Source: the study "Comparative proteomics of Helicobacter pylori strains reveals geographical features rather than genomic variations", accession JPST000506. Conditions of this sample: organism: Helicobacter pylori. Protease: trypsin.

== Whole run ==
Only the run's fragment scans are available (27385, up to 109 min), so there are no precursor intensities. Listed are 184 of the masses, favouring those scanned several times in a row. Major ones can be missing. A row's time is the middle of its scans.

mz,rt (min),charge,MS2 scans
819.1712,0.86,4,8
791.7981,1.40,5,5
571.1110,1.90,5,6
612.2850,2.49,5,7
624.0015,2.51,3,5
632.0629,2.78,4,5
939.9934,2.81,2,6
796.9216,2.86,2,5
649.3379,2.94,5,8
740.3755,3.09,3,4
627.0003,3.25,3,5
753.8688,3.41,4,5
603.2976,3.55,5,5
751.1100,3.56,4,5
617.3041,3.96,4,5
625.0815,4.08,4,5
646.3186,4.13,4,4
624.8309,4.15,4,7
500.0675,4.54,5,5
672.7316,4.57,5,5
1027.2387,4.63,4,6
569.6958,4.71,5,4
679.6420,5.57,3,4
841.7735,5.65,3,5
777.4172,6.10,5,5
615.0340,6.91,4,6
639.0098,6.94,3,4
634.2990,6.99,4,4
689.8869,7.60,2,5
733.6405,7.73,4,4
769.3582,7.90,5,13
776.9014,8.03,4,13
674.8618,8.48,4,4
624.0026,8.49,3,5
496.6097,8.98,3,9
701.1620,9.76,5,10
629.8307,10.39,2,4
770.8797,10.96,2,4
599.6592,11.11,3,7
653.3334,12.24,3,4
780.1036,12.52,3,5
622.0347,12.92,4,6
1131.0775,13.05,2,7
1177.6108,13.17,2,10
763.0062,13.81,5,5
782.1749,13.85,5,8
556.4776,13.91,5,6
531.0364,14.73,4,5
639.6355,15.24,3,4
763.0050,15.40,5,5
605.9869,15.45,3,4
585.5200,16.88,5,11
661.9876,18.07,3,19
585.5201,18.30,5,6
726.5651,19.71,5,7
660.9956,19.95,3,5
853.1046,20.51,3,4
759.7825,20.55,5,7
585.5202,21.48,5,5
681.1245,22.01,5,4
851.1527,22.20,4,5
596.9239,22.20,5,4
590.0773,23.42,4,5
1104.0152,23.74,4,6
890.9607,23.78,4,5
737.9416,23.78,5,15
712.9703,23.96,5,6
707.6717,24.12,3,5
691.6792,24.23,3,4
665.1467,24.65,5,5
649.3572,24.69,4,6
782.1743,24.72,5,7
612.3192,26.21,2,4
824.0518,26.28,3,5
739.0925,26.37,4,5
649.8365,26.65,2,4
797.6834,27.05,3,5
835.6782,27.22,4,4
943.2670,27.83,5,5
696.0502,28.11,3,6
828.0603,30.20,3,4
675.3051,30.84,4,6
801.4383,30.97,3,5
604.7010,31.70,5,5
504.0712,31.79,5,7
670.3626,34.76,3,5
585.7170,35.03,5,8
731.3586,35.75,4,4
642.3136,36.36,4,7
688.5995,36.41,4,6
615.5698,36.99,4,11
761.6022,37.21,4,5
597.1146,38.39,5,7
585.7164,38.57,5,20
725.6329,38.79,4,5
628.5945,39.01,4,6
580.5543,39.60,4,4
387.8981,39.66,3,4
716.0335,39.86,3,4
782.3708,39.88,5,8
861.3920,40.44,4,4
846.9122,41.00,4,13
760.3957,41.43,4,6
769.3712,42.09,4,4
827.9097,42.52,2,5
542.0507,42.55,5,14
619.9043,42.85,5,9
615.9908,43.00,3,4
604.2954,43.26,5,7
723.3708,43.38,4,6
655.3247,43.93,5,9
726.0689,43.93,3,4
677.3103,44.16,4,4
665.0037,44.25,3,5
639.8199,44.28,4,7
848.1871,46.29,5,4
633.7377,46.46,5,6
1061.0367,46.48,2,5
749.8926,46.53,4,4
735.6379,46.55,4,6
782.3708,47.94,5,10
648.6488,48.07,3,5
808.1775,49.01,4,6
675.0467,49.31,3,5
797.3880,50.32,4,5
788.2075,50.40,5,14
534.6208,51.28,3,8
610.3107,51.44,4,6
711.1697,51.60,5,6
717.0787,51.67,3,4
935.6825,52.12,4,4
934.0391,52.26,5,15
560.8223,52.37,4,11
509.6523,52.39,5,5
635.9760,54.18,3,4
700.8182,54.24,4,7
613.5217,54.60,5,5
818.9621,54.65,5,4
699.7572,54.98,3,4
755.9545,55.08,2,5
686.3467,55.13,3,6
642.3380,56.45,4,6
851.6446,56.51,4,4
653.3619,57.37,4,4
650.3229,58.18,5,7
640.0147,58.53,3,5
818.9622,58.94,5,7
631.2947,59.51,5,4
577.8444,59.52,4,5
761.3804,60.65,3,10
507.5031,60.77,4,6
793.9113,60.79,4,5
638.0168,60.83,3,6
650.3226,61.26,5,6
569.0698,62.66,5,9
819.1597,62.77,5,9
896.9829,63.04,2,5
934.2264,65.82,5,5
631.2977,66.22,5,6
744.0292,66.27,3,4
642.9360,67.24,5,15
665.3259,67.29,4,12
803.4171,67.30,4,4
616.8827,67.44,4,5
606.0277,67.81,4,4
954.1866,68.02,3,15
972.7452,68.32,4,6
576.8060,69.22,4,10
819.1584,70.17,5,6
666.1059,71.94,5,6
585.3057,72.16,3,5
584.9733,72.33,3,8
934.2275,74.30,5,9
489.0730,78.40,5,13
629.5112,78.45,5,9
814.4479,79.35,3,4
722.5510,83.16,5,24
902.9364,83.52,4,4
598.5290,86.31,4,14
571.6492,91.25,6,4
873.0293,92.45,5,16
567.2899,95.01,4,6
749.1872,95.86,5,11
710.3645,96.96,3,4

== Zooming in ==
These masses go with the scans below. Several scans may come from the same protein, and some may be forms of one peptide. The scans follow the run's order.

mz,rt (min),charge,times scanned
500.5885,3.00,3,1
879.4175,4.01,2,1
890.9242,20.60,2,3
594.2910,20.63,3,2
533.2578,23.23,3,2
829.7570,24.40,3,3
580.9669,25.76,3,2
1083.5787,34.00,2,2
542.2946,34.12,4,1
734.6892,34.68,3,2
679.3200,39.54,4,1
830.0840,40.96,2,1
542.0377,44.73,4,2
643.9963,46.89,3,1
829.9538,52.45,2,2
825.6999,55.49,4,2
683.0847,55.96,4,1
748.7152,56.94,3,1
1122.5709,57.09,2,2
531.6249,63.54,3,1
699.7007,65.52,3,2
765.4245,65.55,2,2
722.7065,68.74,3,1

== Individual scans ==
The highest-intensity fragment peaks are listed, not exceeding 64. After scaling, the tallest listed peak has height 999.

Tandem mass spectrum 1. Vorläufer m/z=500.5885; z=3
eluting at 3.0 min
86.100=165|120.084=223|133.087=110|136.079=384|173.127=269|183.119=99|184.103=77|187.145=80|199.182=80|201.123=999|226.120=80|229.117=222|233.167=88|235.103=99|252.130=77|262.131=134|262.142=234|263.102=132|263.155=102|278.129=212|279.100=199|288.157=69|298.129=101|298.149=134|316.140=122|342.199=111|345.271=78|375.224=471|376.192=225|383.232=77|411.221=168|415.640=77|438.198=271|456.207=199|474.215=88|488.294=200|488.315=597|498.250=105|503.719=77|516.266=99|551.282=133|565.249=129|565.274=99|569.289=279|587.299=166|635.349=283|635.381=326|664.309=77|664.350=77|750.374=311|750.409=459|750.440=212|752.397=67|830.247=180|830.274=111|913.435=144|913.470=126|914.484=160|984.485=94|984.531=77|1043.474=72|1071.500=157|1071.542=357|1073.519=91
Interpretation: DLSLSAYDFLIDK (prob. 99%)
Matched peaks:
ion	m/z
a2	201.123
b2	229.117
y2	262.142
internal DF	263.102
internal YD	279.100
a3	288.157
y3	375.224
b4-H2O	411.221
y4	488.315
b5-H2O	498.250
b5	516.266
b6-H2O	569.289
b6	587.299
y5	635.381
b7	750.374
y6	750.409
y7	913.470
y8	984.485
y9	1071.542

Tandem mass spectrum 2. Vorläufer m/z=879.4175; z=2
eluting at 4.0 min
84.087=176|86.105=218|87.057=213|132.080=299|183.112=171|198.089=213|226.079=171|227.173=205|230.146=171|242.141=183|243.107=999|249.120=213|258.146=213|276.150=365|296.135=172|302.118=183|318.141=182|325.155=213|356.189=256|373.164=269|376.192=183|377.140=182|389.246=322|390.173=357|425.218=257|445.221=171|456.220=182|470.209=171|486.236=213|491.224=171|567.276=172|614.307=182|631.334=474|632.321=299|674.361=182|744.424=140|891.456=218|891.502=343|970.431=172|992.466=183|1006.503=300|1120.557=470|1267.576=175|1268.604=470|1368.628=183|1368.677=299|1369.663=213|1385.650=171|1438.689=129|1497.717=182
Interpretation: [+57.0215]-GQFTFNDFLNQIEK (prob. 75%)
Matched peaks:
ion	m/z
b2-NH3	226.079
b2	243.107
internal FT	249.120
y2-H2O	258.146
y2	276.150
internal LNQ	356.189
y3	389.246
b3	390.173
b4	491.224
y5-NH3	614.307
y5	631.334
y6	744.424
y7	891.502
y8	1006.503
y9	1120.557
y11	1368.677
y12-H2O	1497.717

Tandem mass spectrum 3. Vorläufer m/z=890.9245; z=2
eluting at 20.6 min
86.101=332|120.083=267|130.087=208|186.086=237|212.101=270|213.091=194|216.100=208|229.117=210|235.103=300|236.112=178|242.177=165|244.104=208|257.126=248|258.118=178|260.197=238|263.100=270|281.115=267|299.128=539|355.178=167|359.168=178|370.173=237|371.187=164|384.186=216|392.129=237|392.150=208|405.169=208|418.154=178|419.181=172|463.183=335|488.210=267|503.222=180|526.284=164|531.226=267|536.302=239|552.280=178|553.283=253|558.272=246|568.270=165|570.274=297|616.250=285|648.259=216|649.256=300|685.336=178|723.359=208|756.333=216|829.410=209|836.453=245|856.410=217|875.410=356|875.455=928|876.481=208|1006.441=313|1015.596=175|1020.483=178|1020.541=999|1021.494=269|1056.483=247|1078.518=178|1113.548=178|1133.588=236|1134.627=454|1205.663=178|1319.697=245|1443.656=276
Interpretation: DFEANAIGQIGEEFLK (prob. 90%)
Matched peaks:
ion	m/z
immonium F	120.083
y1-NH3	130.087
a2	235.103
y2	260.197
b2	263.100
b3	392.150
b4	463.183
y4	536.302
b6	648.259
y9	1020.541

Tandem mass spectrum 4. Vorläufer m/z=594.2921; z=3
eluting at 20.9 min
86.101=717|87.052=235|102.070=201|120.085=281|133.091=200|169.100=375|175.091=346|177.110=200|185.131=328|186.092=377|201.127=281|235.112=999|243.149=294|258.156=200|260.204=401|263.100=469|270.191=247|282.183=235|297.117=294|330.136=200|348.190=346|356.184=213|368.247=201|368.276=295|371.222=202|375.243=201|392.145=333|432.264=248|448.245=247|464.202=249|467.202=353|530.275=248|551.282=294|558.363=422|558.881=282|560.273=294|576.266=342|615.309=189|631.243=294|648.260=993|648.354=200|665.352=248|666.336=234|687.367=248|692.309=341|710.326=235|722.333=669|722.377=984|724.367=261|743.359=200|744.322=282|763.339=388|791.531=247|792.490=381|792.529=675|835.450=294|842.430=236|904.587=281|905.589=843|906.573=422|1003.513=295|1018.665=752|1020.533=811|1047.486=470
Same neutral mass as scan 3, at another charge and at about the same time. The peaks in common include that scan's b2, b3, b6 and y9.
Interpretation: DFEANAIGQIGEEFLK (prob. 90%)
Matched peaks:
ion	m/z
a2	235.112
b2	263.100
b3	392.145
b6-NH3	631.243
b6	648.260
y5	665.352
y6	722.377
b7-NH3	744.322
y7	835.450
y9-NH3	1003.513
y9	1020.533

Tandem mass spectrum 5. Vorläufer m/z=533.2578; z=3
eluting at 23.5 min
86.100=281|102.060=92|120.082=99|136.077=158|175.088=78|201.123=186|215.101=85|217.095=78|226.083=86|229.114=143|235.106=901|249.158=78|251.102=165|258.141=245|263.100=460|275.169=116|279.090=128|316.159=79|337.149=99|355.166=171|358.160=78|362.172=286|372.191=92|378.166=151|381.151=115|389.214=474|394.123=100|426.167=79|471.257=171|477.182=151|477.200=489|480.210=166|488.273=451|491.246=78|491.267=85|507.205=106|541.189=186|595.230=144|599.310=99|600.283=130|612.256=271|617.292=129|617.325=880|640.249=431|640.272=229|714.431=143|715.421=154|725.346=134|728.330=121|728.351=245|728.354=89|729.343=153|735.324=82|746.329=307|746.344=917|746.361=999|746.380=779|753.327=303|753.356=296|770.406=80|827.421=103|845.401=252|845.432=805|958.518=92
Interpretation: DFVDYIVEEVNQK (prob. 99%)
Matched peaks:
ion	m/z
immonium F	120.082
immonium Y	136.077
internal VD	215.101
a2	235.106
y2-NH3	258.141
b2	263.100
y2	275.169
internal VEE	358.160
b3	362.172
y3-NH3	372.191
internal VDY	378.166
y3	389.214
y4-NH3	471.257
b4	477.200
y4	488.273
internal VDYI	491.246
y5-H2O	599.310
y5	617.325
b5	640.272
a6	725.346
y6-H2O	728.354
y6-NH3	729.343
b6-H2O	735.324
y6	746.361
b6	753.356
y7-H2O	827.421
y7	845.432
y8	958.518

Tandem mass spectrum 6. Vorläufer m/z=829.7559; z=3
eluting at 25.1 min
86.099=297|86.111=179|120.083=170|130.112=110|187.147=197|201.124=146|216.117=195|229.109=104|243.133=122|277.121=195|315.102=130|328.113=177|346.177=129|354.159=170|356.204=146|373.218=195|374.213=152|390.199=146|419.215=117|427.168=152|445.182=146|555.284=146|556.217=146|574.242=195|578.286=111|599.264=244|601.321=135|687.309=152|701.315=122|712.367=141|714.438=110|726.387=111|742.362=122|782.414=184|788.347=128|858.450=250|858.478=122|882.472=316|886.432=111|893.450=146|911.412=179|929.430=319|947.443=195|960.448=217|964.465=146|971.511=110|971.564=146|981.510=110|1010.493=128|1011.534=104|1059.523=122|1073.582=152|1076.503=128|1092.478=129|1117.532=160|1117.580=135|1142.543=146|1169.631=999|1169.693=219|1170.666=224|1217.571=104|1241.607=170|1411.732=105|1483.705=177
Interpretation: EIDSEIELFEIPTINENQIIK (prob. 90%)
Matched peaks:
ion	m/z
immonium L/I	86.099
immonium F	120.083
y3^2+	187.147
b2	243.133
internal ELF	390.199
b4	445.182
b5-H2O	556.217
b5	574.242
b6	687.309
y7	858.478
b8	929.430
y8	971.564
b9	1076.503
y10	1169.631

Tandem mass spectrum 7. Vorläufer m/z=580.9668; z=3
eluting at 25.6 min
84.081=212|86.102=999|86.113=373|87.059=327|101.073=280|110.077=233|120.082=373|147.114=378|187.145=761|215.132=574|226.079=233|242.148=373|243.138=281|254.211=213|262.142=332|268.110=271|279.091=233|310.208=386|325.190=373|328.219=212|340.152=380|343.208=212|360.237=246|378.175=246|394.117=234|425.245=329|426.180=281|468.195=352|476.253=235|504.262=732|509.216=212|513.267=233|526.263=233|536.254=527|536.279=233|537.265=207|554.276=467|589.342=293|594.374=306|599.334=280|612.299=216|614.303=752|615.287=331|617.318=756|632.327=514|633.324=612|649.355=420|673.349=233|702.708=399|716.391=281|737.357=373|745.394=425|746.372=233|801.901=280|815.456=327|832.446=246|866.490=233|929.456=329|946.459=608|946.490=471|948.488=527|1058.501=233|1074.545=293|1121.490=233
Interpretation: [-17.0265]-QDLLTLQNSLQELDK (prob. 99%)
Matched peaks:
ion	m/z
immonium K-NH3	84.081
immonium Q	101.073
y1	147.114
y2	262.142
b3	340.152
b5-H2O	536.279
y5	632.327
b6-H2O	649.355
y7	832.446
y8-NH3	929.456
y8	946.490
y9	1074.545

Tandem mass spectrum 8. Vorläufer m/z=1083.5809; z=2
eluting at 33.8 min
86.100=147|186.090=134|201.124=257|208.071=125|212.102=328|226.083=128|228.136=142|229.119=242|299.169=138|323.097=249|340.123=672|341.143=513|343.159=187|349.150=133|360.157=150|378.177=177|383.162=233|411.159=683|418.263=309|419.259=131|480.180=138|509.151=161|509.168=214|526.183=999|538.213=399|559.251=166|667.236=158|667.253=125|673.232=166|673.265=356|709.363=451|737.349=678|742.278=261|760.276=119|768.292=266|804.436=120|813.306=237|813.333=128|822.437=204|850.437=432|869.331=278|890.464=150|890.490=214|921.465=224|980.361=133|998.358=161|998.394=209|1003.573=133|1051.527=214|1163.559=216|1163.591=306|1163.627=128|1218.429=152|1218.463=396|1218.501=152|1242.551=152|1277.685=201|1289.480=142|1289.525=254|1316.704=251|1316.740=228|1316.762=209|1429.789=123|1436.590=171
Interpretation: DLNLSGHIAEILSSNAISALK (prob. 90%)
Matched peaks:
ion	m/z
a2	201.124
b2	229.119
internal NAI	299.169
b3	343.159
y4	418.263
a7	709.363
b7	737.349
a8	822.437
b8	850.437
y9	890.490
b9	921.465
y10	1003.573
b11	1163.591
y13	1316.740

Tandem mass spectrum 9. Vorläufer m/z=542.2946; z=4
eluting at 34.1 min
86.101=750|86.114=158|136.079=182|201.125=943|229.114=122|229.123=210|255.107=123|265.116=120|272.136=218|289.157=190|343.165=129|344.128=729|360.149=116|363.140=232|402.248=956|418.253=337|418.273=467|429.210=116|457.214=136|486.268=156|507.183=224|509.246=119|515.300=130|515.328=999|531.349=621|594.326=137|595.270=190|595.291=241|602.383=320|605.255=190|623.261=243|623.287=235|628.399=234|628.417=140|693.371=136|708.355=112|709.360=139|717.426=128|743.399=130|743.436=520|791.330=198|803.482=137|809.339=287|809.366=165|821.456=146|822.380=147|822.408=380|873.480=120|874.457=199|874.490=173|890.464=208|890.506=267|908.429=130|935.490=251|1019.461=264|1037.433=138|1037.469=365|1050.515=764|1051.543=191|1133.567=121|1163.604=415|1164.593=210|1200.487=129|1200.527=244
Same neutral mass as scan 8, in a different charge state and at about the same time. Shared peaks include that scan's b3, b11, y4 and y9.
Interpretation: DLNLSGHIAEILSSNAISALK (prob. 90%)
Matched peaks:
ion	m/z
a2	201.125
b3	343.165
internal SSNA	360.149
y4	418.273
y5	531.349
y6	602.383
y9-NH3	873.480
y9	890.506
b10	1050.515
b11	1163.604

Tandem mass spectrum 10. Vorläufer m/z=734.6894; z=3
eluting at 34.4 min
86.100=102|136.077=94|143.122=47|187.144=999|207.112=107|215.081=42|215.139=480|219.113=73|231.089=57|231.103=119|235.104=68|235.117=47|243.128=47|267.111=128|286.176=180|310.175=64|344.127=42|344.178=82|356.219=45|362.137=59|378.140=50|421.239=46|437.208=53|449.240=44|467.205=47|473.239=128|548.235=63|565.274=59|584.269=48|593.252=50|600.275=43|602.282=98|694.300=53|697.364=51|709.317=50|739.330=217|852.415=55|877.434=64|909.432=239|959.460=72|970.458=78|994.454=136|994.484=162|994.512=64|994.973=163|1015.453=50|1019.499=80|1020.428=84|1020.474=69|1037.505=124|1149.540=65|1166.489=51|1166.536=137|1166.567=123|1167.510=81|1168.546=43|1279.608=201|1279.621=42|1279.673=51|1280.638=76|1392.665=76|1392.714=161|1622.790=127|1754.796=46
Interpretation: TLAYMTELIEQGIHEYYK (prob. 60%); alternatively TLAYMTEIIEQGIHEYYK (prob. 35%)
These differ only by I and L, which have the same mass.
Matched peaks, taking the likeliest candidate:
ion	m/z
immonium Y	136.077
a2	187.144
b2	215.139
b3	286.176
y2	310.175
internal MTE-H2O	344.127
internal ELI	356.219
internal MTE	362.137
b4	449.240
y3	473.239
y4-H2O	584.269
y4	602.282
y5	739.330
y6	852.415
y14^2+	877.434
y7	909.432
y16^2+	994.484
y8-H2O	1019.499
y8-NH3	1020.474
y8	1037.505
y9-NH3	1149.540
y9	1166.536
y10	1279.621
y11	1392.714
y13	1622.790

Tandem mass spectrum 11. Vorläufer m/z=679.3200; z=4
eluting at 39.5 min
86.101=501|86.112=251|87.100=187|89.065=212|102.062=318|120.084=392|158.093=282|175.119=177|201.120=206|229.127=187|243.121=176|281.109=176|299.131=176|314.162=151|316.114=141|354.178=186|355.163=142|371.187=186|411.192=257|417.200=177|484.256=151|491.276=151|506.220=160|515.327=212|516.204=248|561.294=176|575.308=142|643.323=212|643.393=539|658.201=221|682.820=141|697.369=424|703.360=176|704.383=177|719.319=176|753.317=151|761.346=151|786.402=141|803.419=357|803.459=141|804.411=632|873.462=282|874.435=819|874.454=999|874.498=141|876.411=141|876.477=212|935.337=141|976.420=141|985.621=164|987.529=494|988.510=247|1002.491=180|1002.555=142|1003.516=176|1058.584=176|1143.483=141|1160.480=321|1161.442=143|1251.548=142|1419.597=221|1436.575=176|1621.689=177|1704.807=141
Interpretation: NASILSMGMSC[+57.0215]DFELAIAC[+57.0215]GANLLR (prob. 90%)
Matched peaks:
ion	m/z
a2	158.093
y1	175.119
y4	515.327
y6	643.393
y7-NH3	786.402
y7	803.419
y8	874.454
y9	987.529
y10	1058.584
y15-H2O	1704.807

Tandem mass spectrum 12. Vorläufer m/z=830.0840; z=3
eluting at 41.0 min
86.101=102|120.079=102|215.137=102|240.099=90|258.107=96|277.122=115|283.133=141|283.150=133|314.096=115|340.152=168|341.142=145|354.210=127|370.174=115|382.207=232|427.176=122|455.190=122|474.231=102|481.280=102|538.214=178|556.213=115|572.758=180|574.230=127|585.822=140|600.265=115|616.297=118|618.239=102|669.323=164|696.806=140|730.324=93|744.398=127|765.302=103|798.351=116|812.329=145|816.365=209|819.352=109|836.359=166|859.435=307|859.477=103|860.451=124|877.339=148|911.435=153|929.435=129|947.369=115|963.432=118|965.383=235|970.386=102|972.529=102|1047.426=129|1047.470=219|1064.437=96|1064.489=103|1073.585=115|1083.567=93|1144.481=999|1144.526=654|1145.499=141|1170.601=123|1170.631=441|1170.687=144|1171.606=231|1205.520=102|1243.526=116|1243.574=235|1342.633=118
Interpretation: EIDSEIELFEIPTIN[+0.9840]ENQIIK (prob. 40%); alternatively EIDSEIELFEIPTINEN[+0.9840]QIIK (prob. 35%); alternatively EIDSEIELFEIPTINENQ[+0.9840]IIK (prob. 10%)
Localization is not certain.
Matched peaks, taking the likeliest candidate:
ion	m/z
immonium F	120.079
a2	215.137
b3-H2O	340.152
b4-H2O	427.176
b5-H2O	556.213
b5	574.230
y10^2+	585.822
b7-H2O	798.351
b7	816.365
y7	859.435
b8-H2O	911.435
b8	929.435
y8	972.529
y9	1073.585
y10	1170.631
y20-NH3^2+	1171.606

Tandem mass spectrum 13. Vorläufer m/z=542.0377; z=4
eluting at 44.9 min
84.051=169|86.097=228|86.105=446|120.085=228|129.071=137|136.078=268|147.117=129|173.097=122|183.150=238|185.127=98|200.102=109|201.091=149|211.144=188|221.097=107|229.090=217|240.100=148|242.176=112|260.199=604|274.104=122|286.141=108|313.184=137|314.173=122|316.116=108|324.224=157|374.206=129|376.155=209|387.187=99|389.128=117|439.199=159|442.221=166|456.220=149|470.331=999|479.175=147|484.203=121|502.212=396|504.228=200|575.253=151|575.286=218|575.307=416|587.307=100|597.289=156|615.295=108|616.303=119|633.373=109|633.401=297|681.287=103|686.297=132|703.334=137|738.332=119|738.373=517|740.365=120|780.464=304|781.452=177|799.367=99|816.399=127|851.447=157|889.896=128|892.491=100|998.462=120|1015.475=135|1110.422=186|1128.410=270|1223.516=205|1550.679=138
Interpretation: NNFQAQIQALEQFYPIIK (prob. 90%)
Matched peaks:
ion	m/z
immonium L/I	86.097
immonium Y	136.078
b2	229.090
y2	260.199
internal AQI	313.184
internal YPI	374.206
b3	376.155
internal QFY	439.199
y4	470.331
b4	504.228
b5	575.253
y5	633.401
b6-NH3	686.297
y6	780.464
b7-NH3	799.367
b7	816.399
b9-NH3	998.462

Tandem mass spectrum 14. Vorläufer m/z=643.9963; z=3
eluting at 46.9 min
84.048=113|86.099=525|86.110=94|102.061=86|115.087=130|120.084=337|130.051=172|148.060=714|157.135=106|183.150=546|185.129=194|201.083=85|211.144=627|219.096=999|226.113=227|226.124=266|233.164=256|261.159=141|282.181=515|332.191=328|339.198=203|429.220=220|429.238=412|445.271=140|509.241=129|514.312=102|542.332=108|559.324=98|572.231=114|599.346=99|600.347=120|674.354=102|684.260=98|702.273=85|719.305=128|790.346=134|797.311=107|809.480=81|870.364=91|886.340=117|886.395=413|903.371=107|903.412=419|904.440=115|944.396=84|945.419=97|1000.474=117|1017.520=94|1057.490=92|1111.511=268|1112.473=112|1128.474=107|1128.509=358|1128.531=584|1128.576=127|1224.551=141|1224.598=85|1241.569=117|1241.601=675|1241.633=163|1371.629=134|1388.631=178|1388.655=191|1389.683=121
Interpretation: LAFLNDDNPQIFIPIAE (prob. 99%)
Matched peaks:
ion	m/z
immonium L/I	86.099
y1-H2O	130.051
y1	148.060
a2	157.135
internal IP-CO	183.150
b2	185.129
y2-H2O	201.083
internal IP	211.144
y2	219.096
internal FL-CO	233.164
internal FL	261.159
internal PIA	282.181
b3	332.191
y4	429.238
b5	559.324
b6	674.354
b8-NH3	886.395
b8	903.412
b9	1000.474
b10-NH3	1111.511
b10	1128.531
b11-NH3	1224.598
b11	1241.601

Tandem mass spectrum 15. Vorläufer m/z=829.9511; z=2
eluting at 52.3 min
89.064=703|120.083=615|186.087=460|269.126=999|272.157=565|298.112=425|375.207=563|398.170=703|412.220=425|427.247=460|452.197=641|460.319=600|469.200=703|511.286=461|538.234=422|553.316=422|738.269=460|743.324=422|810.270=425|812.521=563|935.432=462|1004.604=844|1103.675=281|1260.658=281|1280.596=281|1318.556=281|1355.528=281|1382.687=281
Interpretation: PGNEASVSAVLNFLIK (prob. 85%)
Matched peaks:
ion	m/z
immonium F	120.083
b3	269.126
b4	398.170
b5	469.200
y9	1004.604
y10	1103.675
b14-NH3	1382.687

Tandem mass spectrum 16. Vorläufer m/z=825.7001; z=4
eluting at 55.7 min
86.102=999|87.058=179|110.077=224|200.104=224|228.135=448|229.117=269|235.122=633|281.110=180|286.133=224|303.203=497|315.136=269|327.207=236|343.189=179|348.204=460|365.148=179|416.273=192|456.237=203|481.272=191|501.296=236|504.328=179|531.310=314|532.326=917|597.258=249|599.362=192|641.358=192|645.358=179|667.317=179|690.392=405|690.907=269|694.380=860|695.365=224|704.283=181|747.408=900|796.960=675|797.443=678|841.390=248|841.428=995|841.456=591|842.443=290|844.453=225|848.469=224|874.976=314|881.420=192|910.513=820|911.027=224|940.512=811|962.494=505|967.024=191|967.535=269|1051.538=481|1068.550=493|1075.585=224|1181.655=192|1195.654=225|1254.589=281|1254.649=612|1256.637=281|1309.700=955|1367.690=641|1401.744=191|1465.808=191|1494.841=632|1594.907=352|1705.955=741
Interpretation: IAPHIPIHLSTQANVLNLLDAQVFYDLGVK (prob. 90%)
Matched peaks:
ion	m/z
y3	303.203
internal PHI	348.204
a5	504.328
y5	531.310
b5	532.326
b13^2+	690.392
y6	694.380
b14^2+	747.408
b15^2+	796.960
y29^4+	797.443
y7	841.456
b17^2+	910.513
y8	940.512
y9-NH3	1051.538
y11	1254.649
b16	1705.955

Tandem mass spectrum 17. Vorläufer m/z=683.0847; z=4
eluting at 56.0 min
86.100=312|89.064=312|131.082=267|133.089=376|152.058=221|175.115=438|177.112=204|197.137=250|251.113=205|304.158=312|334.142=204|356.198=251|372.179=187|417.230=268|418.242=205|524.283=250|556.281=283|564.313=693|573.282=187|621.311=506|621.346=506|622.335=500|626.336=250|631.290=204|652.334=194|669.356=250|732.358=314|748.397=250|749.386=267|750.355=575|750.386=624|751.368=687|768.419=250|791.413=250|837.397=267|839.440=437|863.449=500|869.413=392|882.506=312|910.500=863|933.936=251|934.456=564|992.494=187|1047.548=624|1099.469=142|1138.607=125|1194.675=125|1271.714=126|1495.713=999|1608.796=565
Interpretation: [+57.0215]-IRDNIVAAHFGEDLEEIEGFLER (prob. 65%)
Matched peaks:
ion	m/z
y1	175.115
y2	304.158
b9^2+	524.283
b4	556.281
y4	564.313
y5	621.346
b11^2+	626.336
b5-NH3	652.334
b5	669.356
y6-H2O	732.358
y6	750.386
b6	768.419
y7	863.449
b15^2+	869.413
a8	882.506
b8	910.500
b16^2+	933.936
y8	992.494
b9	1047.548
b13	1495.713
b14	1608.796

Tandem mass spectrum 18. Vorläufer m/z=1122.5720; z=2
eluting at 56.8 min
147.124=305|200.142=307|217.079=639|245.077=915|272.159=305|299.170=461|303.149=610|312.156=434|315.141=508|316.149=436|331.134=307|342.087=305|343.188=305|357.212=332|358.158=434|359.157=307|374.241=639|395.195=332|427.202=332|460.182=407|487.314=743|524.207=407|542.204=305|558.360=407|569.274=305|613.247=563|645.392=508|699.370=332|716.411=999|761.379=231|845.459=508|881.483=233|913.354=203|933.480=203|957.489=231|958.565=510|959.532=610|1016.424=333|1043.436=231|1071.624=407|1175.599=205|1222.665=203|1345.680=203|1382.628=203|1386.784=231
Interpretation: DELSDAIDSNLILEASAINIK (prob. 90%)
Matched peaks:
ion	m/z
a2	217.079
b2	245.077
internal SAI	272.159
internal AIN	299.170
internal LSD	316.149
y3-NH3	357.212
b3	358.158
internal EASA	359.157
y3	374.241
y4	487.314
b5-H2O	542.204
y5	558.360
b6-H2O	613.247
y6	645.392
y8	845.459
y9	958.565
b10-NH3	1043.436
y10	1071.624

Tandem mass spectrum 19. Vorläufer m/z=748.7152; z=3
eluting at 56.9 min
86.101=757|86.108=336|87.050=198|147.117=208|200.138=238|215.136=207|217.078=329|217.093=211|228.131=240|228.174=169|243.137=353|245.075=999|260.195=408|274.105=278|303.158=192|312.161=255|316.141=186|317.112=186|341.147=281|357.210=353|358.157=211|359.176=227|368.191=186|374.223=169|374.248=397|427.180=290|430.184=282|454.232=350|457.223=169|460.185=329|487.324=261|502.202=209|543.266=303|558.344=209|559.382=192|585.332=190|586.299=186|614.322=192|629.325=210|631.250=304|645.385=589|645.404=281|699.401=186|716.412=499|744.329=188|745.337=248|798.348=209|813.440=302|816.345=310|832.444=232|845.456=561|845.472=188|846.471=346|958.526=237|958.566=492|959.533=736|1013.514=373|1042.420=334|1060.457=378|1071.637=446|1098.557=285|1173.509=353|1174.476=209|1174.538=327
The same neutral mass as scan 18, in a different charge state and at about the same time. Recurring here: that scan's b2, b3, y4, y6, y8, y9 and y10.
Interpretation: DELSDAIDSNLILEASAINIK (prob. 99%)
Matched peaks:
ion	m/z
a2	217.078
b2	245.075
y2	260.195
y3-NH3	357.210
b3	358.157
b4-H2O	427.180
y4	487.324
b6	631.250
y6	645.385
y7-NH3	699.401
y7	716.412
b7	744.329
y8	845.472
y9	958.566
b10-H2O	1042.420
b10	1060.457
y10	1071.637
b11	1173.509

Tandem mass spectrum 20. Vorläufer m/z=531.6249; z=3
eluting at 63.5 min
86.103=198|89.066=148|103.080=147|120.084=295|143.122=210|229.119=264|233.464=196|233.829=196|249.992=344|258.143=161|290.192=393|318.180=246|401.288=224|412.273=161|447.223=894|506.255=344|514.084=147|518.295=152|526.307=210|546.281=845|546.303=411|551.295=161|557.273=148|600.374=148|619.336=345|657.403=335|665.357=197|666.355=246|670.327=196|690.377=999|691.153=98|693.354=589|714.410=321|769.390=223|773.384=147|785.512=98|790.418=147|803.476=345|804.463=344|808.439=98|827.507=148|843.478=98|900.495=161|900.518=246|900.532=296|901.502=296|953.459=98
Interpretation: [+57.0215]-LFEVFPLALMVEK (prob. 75%)
Matched peaks:
ion	m/z
immonium F	120.084
internal EV	229.119
y2-H2O	258.143
a2	290.192
b2	318.180
b3	447.223
y4	506.255
a4	518.295
internal PLALM	526.307
b4	546.281
y6	690.377
b5	693.354
b6	790.418
y7	803.476
y8	900.518

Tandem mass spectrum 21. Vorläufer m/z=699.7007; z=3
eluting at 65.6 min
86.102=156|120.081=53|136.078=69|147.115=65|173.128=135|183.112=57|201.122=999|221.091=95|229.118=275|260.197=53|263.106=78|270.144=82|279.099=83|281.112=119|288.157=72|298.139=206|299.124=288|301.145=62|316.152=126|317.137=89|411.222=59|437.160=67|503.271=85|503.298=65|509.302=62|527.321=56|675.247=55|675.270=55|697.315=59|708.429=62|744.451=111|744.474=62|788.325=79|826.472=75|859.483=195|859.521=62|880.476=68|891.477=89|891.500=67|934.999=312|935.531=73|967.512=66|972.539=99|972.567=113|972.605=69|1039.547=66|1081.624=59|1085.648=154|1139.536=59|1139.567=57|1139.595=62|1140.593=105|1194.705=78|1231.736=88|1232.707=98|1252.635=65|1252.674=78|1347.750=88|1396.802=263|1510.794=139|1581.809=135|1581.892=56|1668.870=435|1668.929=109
Relative to scan 1, the neutral mass is about 597.34 Da heavier. Recurring here: scan 1's b2. Moved by the same mass: that scan's y2 to 859.483 (y7 here), y3 to 972.567 (y8 here), y4 to 1085.648 (y9 here), y5 to 1232.707 (y10 here), y6 to 1347.750 (y11 here).
Interpretation: DLSLSAYDFLIDKIDQIK (prob. 99%)
Matched peaks:
ion	m/z
immonium F	120.081
immonium Y	136.078
y1	147.115
a2	201.122
b2	229.118
y2	260.197
a3	288.157
b3-H2O	298.139
b3	316.152
b4-H2O	411.222
y4	503.271
y6	744.451
y7	859.483
y15^2+	891.477
y16^2+	934.999
b17-NH3^2+	967.512
y8	972.567
y9	1085.648
y10	1232.707
y11	1347.750
y12	1510.794
y14	1668.870

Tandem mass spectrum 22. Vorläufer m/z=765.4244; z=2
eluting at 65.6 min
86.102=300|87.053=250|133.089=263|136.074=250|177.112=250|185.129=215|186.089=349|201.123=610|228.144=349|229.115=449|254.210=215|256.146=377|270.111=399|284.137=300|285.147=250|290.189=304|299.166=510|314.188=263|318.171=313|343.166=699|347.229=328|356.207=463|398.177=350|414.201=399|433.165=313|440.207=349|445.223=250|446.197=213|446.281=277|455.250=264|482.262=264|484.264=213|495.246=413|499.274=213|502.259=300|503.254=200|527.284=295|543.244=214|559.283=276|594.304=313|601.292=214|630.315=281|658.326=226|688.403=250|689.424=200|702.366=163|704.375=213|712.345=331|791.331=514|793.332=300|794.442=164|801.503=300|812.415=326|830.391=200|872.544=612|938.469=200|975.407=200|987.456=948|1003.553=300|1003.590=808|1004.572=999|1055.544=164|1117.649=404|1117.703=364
Interpretation: DLNALMALELVSLK (prob. 99%)
Matched peaks:
ion	m/z
a2	201.123
b2	229.115
b3	343.166
y3	347.229
b4	414.201
b5	527.284
b6	658.326
b7-NH3	712.345
y7	801.503
y8	872.544
y9	1003.590

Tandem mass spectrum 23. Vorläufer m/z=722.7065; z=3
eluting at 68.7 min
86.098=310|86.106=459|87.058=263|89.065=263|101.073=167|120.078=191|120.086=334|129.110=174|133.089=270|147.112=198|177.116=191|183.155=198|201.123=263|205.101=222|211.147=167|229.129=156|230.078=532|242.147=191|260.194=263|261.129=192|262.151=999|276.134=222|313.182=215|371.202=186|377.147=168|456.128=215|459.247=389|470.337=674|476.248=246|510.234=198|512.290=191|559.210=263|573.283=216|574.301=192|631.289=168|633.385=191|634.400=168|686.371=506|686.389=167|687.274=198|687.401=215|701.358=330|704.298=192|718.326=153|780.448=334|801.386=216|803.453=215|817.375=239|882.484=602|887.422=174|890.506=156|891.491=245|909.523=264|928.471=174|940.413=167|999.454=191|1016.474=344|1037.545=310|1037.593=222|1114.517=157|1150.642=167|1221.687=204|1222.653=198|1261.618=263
Compared with scan 13, this peptide measures about 0.98 Da heavier. Recurring here: that scan's y2, y4 and y6. Shifted by that mass: scan 13's b7 to 817.375.
Interpretation: NN[+0.9840]FQAQIQALEQFYPIIK (prob. 75%); alternatively N[+0.9840]NFQAQIQALEQFYPIIK (prob. 25%)
Localization is not certain.
Matched peaks, taking the likeliest candidate:
ion	m/z
immonium L/I	86.098
immonium F	120.078
y1	147.112
b2	230.078
y2	260.194
internal AQI	313.182
b3	377.147
y4	470.337
b5-NH3	559.210
y5	633.385
b6-NH3	687.274
b6	704.298
y6	780.448
b7	817.375
y7-NH3	891.491
b9-NH3	999.454
b9	1016.474
y8	1037.545
y9	1150.642
y10	1221.687

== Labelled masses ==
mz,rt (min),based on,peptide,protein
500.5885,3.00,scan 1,DLSLSAYDFLIDK,Nucleotidyl transferase AbiEii/AbiGii toxin family protein (A0AB73QIJ4)
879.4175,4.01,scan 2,[+57.0215]-GQFTFNDFLNQIEK (uncertain),"ffh, if the peptide is right"
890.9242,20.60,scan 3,DFEANAIGQIGEEFLK,Restriction endonuclease (A0AAW9KDU4)
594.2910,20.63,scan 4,DFEANAIGQIGEEFLK,Restriction endonuclease (A0AAW9KDU4)
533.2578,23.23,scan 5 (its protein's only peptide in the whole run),DFVDYIVEEVNQK,HP_1044 (rests on one peptide)
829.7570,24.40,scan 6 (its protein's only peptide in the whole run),EIDSEIELFEIPTINENQIIK,rhpA (rests on one peptide)
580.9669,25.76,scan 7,[-17.0265]-QDLLTLQNSLQELDK,Nucleotidyl transferase AbiEii/AbiGii toxin family protein (A0AB73QIJ4)
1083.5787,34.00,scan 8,DLNLSGHIAEILSSNAISALK,trhP
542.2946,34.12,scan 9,DLNLSGHIAEILSSNAISALK,trhP
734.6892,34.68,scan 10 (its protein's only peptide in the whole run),TLAYMTELIEQGIHEYYK (I or L uncertain),a variant or close relative of tlpB (rests on one peptide)
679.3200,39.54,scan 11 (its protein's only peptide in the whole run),NASILSMGMSC[+57.0215]DFELAIAC[+57.0215]GANLLR,Pyridoxal phosphate homeostasis protein (A0AB74KKA4) (rests on one peptide)
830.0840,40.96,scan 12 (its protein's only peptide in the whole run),EIDSEIELFEIPTIN[+0.9840]ENQIIK (site uncertain),rhpA (rests on one peptide)
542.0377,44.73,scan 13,NNFQAQIQALEQFYPIIK,Nucleotidyl transferase AbiEii/AbiGii toxin family protein (A0AB73QIJ4)
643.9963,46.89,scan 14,LAFLNDDNPQIFIPIAE,Potassium transporter TrkA (A0A7K1NZ18)
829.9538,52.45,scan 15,PGNEASVSAVLNFLIK,rnj
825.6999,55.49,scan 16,IAPHIPIHLSTQANVLNLLDAQVFYDLGVK,trhP
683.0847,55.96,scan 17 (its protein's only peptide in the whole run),[+57.0215]-IRDNIVAAHFGEDLEEIEGFLER (uncertain),"HP_1491 (or a close relative), if the peptide is right (rests on one peptide)"
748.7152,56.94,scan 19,DELSDAIDSNLILEASAINIK,DUF342 domain-containing protein (A0AAD1DD25)
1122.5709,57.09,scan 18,DELSDAIDSNLILEASAINIK,DUF342 domain-containing protein (A0AAD1DD25)
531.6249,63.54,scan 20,[+57.0215]-LFEVFPLALMVEK (uncertain),"fbp, if the peptide is right"
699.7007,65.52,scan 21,DLSLSAYDFLIDKIDQIK,Nucleotidyl transferase AbiEii/AbiGii toxin family protein (A0AB73QIJ4)
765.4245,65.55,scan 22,DLNALMALELVSLK,Tetratricopeptide repeat protein (A0AAD1D9I2)
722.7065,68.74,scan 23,NN[+0.9840]FQAQIQALEQFYPIIK (site uncertain),Nucleotidyl transferase AbiEii/AbiGii toxin family protein (A0AB73QIJ4)

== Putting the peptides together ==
- Scans 1, 7, 13, 21 and 23: 4 peptides of Nucleotidyl transferase AbiEii/AbiGii toxin family protein (BB451_07835, A0AB73QIJ4). These scans cover residues 18-35, 190-204 and 222-239 of its 267 residues.
- Scans 8, 9 and 16: 2 peptides of tRNA hydroxylation protein P (trhP, P56113). These scans cover residues 108-137 and 232-252 of its 422 residues.